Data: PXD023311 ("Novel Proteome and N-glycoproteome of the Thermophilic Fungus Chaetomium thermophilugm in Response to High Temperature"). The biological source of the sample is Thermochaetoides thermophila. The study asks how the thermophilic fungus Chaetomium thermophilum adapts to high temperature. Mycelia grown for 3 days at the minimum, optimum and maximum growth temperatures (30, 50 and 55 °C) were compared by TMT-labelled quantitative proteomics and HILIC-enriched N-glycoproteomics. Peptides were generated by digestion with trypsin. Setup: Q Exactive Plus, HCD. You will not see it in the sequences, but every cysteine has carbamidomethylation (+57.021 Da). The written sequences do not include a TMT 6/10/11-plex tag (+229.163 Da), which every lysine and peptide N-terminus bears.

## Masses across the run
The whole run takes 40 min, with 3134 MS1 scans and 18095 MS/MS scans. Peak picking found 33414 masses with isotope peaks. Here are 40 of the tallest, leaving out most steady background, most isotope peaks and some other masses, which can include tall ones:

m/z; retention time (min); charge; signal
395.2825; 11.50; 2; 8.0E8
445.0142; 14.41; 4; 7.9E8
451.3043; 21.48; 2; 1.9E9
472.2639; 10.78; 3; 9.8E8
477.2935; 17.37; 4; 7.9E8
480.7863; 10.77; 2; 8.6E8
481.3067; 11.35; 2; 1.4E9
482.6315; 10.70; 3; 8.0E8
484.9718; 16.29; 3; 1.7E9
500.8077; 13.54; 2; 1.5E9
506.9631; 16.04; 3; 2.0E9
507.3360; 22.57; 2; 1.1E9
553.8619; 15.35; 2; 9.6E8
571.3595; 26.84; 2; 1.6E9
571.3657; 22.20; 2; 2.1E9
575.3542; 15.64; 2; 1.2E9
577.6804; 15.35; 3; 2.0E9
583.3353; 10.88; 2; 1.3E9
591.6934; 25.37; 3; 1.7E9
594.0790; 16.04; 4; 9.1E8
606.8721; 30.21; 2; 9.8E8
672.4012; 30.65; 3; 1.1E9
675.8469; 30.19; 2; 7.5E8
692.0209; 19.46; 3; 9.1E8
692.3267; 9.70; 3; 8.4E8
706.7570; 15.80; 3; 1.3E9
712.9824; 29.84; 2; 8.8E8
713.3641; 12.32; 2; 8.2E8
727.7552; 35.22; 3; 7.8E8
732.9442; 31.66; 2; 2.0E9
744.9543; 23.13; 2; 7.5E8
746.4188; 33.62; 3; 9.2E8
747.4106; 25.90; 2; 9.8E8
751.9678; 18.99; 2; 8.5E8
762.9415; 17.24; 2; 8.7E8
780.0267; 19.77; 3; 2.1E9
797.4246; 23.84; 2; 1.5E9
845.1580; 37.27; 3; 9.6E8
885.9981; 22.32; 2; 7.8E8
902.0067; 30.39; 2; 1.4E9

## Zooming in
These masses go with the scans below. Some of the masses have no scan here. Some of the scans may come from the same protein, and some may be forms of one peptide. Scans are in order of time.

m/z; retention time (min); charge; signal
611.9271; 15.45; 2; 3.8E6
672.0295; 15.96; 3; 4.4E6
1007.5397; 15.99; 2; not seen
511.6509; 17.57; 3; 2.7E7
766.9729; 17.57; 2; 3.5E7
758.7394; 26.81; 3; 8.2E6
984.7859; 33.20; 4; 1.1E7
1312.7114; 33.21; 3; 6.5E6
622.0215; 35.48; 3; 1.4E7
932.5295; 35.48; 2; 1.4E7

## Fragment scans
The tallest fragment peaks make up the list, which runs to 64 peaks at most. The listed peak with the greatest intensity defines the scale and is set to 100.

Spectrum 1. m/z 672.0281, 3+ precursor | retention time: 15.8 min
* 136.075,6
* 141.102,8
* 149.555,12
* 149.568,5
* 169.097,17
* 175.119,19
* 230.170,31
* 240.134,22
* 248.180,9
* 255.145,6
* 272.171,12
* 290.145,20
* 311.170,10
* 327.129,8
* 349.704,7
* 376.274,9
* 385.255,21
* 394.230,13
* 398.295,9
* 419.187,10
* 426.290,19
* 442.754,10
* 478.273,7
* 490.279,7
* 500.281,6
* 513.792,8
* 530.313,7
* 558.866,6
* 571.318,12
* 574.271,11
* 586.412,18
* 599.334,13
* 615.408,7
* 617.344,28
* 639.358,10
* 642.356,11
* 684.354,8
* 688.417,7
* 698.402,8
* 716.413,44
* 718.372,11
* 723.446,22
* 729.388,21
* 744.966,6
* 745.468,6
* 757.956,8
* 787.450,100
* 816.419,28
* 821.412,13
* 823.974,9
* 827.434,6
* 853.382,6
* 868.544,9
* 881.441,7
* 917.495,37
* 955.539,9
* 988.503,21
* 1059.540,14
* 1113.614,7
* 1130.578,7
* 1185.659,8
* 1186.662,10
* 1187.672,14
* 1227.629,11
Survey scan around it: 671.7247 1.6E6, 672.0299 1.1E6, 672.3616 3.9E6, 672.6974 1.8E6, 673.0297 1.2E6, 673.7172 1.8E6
Fragment ions:
* 175.119 = y1
* 272.171 = y2
* 385.255 = y3
* 500.281 = y4
* 571.318 = y5
* 642.356 = y6
* 729.388 = y7
* 816.419 = y8
* 988.503 = y10
* 1059.540 = y11
* 1130.578 = y12
* 1227.629 = y13
* 530.313 = b3
* 617.344 = b4
* 716.413 = b5
* 787.450 = b6
* 955.539 = b8
* 255.145 = y2-NH3
* 599.334 = b4-H2O
* 698.402 = b5-H2O
* 688.417 = a5
* 141.102 = internal-AP-CO
* 169.097 = internal-AP
* 240.134 = internal-APA
* 311.170 = internal-APAA
* 230.170 = tag ion
Peptide: QTASVAPAAATSSAADIPR
Confidence: 0.99

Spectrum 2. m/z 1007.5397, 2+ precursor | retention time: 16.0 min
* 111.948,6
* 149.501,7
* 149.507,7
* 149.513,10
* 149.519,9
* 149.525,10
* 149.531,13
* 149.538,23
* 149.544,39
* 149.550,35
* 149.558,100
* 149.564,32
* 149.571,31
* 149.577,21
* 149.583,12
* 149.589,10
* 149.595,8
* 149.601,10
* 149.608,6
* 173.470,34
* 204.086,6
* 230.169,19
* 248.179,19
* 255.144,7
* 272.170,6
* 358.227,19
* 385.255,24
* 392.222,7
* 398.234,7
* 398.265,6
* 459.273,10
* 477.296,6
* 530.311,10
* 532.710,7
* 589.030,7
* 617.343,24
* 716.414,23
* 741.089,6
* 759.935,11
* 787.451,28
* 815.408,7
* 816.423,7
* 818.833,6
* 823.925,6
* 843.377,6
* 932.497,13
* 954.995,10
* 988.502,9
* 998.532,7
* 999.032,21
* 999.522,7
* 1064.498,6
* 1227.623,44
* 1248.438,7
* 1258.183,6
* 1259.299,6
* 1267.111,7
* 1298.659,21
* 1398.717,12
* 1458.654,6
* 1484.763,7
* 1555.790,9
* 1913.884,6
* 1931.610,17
The same neutral mass as scan 1, in a different charge state and at about the same time. Recurring here: that scan's b4, b5, b6, y2, y3, y8, y10 and y13.
Fragment ions:
* 272.170 = y2
* 385.255 = y3
* 816.423 = y8
* 988.502 = y10
* 1227.623 = y13
* 1298.659 = y14
* 1484.763 = y16
* 1555.790 = y17
* 358.227 = b1
* 459.273 = b2
* 530.311 = b3
* 617.343 = b4
* 716.414 = b5
* 787.451 = b6
* 255.144 = y2-NH3
* 998.532 = precursor-H2O²⁺
* 999.032 = precursor-NH3²⁺
* 230.169 = tag ion
Peptide: QTASVAPAAATSSAADIPR
Confidence: 0.99

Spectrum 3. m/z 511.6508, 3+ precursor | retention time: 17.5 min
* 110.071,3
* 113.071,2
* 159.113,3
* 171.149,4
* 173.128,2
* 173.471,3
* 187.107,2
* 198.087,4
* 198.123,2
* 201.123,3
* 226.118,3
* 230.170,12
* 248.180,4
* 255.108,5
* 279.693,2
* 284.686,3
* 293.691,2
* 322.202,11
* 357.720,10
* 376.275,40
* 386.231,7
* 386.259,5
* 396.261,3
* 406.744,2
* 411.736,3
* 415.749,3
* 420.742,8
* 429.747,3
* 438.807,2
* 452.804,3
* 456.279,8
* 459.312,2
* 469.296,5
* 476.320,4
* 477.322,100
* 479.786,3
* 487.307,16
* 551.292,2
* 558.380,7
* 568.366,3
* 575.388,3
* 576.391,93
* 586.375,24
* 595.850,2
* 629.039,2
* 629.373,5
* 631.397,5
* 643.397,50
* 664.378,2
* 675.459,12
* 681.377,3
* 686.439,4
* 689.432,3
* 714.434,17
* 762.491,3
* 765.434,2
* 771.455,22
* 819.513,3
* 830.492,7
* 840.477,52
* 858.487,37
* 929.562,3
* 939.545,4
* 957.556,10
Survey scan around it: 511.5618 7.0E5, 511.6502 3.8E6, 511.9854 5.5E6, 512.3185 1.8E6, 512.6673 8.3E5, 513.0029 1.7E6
Fragment ions:
* 376.275 = y1
* 477.322 = y2
* 576.391 = y3
* 675.459 = y4
* 762.491 = y5
* 819.513 = y6
* 386.259 = b2
* 487.307 = b3
* 586.375 = b4
* 643.397 = b5
* 714.434 = b6
* 771.455 = b7
* 858.487 = b8
* 957.556 = b9
* 558.380 = y3-H2O
* 279.693 = y3-H2O²⁺
* 929.562 = y8-H2O
* 469.296 = b3-H2O
* 568.366 = b4-H2O
* 840.477 = b8-H2O
* 939.545 = b9-H2O
* 459.312 = a3
* 686.439 = a6
* 830.492 = a8
* 159.113 = internal-SV-CO
* 173.128 = internal-VT-CO
* 187.107 = internal-SV
* 201.123 = internal-VT
* 230.170 = tag ion
Peptide: GVTVGAGSVVTK
Confidence: 0.99

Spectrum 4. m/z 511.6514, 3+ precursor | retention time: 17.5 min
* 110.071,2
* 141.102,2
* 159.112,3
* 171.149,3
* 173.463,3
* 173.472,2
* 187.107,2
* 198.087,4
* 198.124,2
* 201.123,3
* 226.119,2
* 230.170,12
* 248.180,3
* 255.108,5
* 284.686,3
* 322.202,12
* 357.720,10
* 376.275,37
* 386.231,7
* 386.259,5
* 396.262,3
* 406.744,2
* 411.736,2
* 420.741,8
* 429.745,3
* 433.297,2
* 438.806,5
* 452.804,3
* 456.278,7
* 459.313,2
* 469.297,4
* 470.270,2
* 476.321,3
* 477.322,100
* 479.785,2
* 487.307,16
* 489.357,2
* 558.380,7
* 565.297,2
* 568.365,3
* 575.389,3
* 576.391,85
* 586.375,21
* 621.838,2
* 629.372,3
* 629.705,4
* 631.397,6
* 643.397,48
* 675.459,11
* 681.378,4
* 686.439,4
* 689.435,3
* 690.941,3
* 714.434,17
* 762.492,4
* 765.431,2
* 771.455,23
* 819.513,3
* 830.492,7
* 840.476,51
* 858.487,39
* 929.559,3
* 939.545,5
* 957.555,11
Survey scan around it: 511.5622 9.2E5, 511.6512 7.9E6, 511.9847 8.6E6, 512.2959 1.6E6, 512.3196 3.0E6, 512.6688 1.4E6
The same precursor as scan 3 and at about the same time. Recurring here: that scan's b8, b9, y1, y2, y3, y4, y5 and y6.
Fragment ions:
* 376.275 = y1
* 477.322 = y2
* 576.391 = y3
* 675.459 = y4
* 762.492 = y5
* 819.513 = y6
* 386.259 = b2
* 487.307 = b3
* 586.375 = b4
* 643.397 = b5
* 714.434 = b6
* 771.455 = b7
* 858.487 = b8
* 957.555 = b9
* 558.380 = y3-H2O
* 929.559 = y8-H2O
* 469.297 = b3-H2O
* 568.365 = b4-H2O
* 840.476 = b8-H2O
* 939.545 = b9-H2O
* 459.313 = a3
* 686.439 = a6
* 830.492 = a8
* 159.112 = internal-SV-CO
* 187.107 = internal-SV
* 201.123 = internal-VT
* 230.170 = tag ion
Peptide: GVTVGAGSVVTK
Confidence: 0.99

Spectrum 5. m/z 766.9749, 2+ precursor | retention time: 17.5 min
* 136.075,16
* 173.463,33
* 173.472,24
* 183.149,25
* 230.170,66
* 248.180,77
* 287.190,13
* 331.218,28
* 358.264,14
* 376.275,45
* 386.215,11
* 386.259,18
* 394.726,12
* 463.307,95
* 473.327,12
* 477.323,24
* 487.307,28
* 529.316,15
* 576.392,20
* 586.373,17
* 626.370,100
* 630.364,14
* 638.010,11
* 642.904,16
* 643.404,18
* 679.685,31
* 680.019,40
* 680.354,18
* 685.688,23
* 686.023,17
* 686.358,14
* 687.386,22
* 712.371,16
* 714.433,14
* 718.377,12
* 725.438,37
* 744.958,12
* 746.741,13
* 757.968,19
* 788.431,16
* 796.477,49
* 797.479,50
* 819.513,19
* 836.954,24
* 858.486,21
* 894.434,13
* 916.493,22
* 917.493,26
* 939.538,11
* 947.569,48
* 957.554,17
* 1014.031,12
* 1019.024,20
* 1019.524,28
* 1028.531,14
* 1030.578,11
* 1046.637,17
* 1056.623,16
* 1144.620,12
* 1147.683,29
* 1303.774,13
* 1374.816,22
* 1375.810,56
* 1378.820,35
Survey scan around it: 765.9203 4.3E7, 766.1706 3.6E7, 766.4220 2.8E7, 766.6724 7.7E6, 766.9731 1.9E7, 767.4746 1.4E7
The same neutral mass as scan 4, in a different charge state and at about the same time. The peaks in common include scan 4's b4, b6, b8, b9, y1, y2, y3 and y6.
Fragment ions:
* 376.275 = y1
* 477.323 = y2
* 576.392 = y3
* 819.513 = y6
* 947.569 = y8
* 1046.637 = y9
* 1147.683 = y10
* 287.190 = b1
* 386.259 = b2
* 487.307 = b3
* 586.373 = b4
* 714.433 = b6
* 858.486 = b8
* 957.554 = b9
* 1056.623 = b10
* 939.538 = b9-H2O
* 358.264 = a2
* 757.968 = precursor-H2O²⁺
* 230.170 = tag ion
Peptide: GVTVGAGSVVTK
Confidence: 0.99

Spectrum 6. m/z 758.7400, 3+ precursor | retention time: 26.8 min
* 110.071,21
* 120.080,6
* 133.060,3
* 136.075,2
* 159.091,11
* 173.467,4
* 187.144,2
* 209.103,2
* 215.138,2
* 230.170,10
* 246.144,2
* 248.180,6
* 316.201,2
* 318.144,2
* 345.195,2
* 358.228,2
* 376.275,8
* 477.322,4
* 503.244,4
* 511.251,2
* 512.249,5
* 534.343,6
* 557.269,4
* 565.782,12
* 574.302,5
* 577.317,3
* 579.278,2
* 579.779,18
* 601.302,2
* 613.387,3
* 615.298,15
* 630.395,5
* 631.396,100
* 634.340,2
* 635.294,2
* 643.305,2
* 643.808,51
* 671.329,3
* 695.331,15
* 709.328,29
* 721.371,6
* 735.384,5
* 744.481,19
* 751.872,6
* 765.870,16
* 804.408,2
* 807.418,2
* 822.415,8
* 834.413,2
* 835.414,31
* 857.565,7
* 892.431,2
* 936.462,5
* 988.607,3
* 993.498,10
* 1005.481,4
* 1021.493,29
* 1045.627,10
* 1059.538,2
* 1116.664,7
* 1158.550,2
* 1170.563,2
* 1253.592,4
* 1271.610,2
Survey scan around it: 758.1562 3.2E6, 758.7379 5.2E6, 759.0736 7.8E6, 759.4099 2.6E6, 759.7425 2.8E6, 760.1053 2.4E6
Fragment ions:
* 376.275 = y1
* 477.322 = y2
* 534.343 = y3
* 631.396 = y4
* 316.201 = y4²⁺
* 744.481 = y5
* 857.565 = y6
* 988.607 = y7
* 1045.627 = y8
* 1116.664 = y9
* 358.228 = b1
* 574.302 = b3
* 721.371 = b4
* 835.414 = b5
* 1021.493 = b6
* 1158.550 = b7
* 579.779 = b7²⁺
* 615.298 = b8²⁺
* 643.808 = b9²⁺
* 709.328 = b10²⁺
* 765.870 = b11²⁺
* 822.415 = b12²⁺
* 613.387 = y4-H2O
* 635.294 = b9-NH3²⁺
* 807.418 = a5
* 993.498 = a6
* 209.103 = internal-HA
* 110.071 = imm. H
* 120.080 = imm. F
* 159.091 = imm. W
* 230.170 = tag ion
Peptide: QSEFNWHAGMLLPGTK
Confidence: 0.99
Probably mixed in: AFEGTSNSFTLN/2 at m/z 758.88, with y1 133.060, y2 246.144, b3 577.317, b4 634.340, y6 695.331, b5 735.384, b7 936.462, b9 1170.563, b10 1271.610

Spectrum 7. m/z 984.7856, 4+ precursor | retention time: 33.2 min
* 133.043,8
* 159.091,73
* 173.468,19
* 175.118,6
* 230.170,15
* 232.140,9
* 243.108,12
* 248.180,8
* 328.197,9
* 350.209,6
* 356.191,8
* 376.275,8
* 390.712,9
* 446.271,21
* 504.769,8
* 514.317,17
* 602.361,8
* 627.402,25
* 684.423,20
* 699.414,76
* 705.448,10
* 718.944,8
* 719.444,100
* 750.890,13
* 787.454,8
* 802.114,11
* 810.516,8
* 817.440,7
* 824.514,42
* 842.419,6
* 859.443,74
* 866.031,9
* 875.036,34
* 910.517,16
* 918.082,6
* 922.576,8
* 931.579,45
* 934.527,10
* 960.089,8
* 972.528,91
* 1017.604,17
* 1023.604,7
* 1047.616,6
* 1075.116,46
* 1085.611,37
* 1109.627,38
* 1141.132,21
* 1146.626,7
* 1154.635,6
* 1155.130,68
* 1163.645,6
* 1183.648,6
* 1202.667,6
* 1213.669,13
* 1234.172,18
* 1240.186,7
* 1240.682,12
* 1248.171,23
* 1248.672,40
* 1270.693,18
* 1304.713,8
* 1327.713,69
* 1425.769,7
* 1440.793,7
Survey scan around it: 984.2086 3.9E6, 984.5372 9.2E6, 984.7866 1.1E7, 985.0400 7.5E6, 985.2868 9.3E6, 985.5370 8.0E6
Fragment ions:
* 175.118 = y1
* 232.140 = y2
* 446.271 = y4
* 602.361 = y6
* 699.414 = y7
* 350.209 = y7²⁺
* 859.443 = y8
* 972.528 = y9
* 1085.611 = y10
* 1213.669 = y12
* 1270.693 = y13
* 1327.713 = y14
* 1440.793 = y15
* 514.317 = b3
* 627.402 = b4
* 684.423 = b5
* 910.517 = b7
* 1023.604 = b8
* 719.444 = b10²⁺
* 824.514 = b12²⁺
* 875.036 = b13²⁺
* 931.579 = b14²⁺
* 960.089 = b15²⁺
* 1017.604 = b16²⁺
* 1075.116 = b17²⁺
* 1155.130 = b18²⁺
* 1248.171 = b19²⁺
* 1304.713 = b20²⁺
* 1425.769 = b24²⁺
* 328.197 = y3-NH3
* 842.419 = y8-NH3
* 866.031 = b13-H2O²⁺
* 922.576 = b14-H2O²⁺
* 1146.626 = b18-NH3²⁺
* 243.108 = internal-GGGA
* 133.043 = imm. C(cam)
* 159.091 = imm. W
* 230.170 = tag ion
* 1248.672 = b19²⁺ iso1
Peptide: NGLLGPELGKPITIGDDCWIGGGAIICPGVTIGR at M+1
Confidence: 0.99

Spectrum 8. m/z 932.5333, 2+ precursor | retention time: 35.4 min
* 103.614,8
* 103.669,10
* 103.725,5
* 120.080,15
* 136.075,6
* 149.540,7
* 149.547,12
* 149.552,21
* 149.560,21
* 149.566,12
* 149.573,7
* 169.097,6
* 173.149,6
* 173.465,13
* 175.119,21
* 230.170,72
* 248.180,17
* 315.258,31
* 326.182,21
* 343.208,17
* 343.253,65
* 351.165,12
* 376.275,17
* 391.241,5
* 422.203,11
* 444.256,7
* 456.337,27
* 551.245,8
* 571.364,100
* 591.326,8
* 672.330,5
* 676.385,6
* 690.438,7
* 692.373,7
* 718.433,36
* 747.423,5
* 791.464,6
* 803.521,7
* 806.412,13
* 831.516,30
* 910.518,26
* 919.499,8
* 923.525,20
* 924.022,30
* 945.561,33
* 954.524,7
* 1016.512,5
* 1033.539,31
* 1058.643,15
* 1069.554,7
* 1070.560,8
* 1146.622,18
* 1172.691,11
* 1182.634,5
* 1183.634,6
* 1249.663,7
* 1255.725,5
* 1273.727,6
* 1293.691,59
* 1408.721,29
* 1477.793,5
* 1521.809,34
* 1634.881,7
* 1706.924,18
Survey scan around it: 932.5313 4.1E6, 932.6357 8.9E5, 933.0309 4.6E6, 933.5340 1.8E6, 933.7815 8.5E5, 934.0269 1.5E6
Fragment ions:
* 175.119 = y1
* 343.208 = y3
* 444.256 = y4
* 591.326 = y5
* 692.373 = y6
* 806.412 = y7
* 919.499 = y8
* 1033.539 = y9
* 1146.622 = y10
* 1293.691 = y11
* 1408.721 = y12
* 1521.809 = y13
* 343.253 = b1
* 456.337 = b2
* 571.364 = b3
* 718.433 = b4
* 831.516 = b5
* 945.561 = b6
* 1058.643 = b7
* 1172.691 = b8
* 1273.727 = b9
* 326.182 = y3-NH3
* 1016.512 = y9-NH3
* 1255.725 = b9-H2O
* 315.258 = a1
* 690.438 = a4
* 803.521 = a5
* 923.525 = precursor-H2O²⁺
* 924.022 = precursor-NH3²⁺
* 169.097 = internal-PA
* 120.080 = imm. F
* 230.170 = tag ion
Peptide: LLDFINLNTFTPAR
Confidence: 0.90

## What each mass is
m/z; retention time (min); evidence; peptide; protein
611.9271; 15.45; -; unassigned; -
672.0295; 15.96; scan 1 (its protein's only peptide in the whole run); QTASVAPAAATSSAADIPR; Mannose-P-dolichol utilization defect 1 protein homolog (G0SCZ1) (rests on one peptide)
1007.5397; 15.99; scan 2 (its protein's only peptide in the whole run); QTASVAPAAATSSAADIPR; Mannose-P-dolichol utilization defect 1 protein homolog (G0SCZ1) (rests on one peptide)
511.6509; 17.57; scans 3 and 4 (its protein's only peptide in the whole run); GVTVGAGSVVTK; Acetyltransferase-like protein (G0SB91) (rests on one peptide)
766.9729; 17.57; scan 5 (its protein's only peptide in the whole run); GVTVGAGSVVTK; Acetyltransferase-like protein (G0SB91) (rests on one peptide)
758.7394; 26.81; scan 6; QSEFNWHAGMLLPGTK; L-ornithine N(5)-monooxygenase [NAD(P)H] (G0S8B7)
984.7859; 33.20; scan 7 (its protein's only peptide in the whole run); NGLLGPELGKPITIGDDCWIGGGAIICPGVTIGR at M+1; Acetyltransferase-like protein (G0SB91) (rests on one peptide)
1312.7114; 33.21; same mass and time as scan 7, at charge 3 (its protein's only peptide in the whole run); NGLLGPELGKPITIGDDCWIGGGAIICPGVTIGR at M+1; Acetyltransferase-like protein (G0SB91) (rests on one peptide)
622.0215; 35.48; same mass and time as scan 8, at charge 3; LLDFINLNTFTPAR; L-ornithine N(5)-monooxygenase [NAD(P)H] (G0S8B7)
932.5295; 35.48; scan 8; LLDFINLNTFTPAR; L-ornithine N(5)-monooxygenase [NAD(P)H] (G0S8B7)

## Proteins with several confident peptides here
- Scans 3, 4, 5 and 7: 2 peptides of Acetyltransferase-like protein (CTHT_0049340, G0SB91, Chaetomium thermophilum). These scans cover residues 145-190 of its 226 residues.
- Scans 6 and 8: 2 peptides of L-ornithine N(5)-monooxygenase [NAD(P)H] (CTHT_0021170, G0S8B7, Chaetomium thermophilum). These scans cover residues 96-111 and 142-155 of its 491 residues.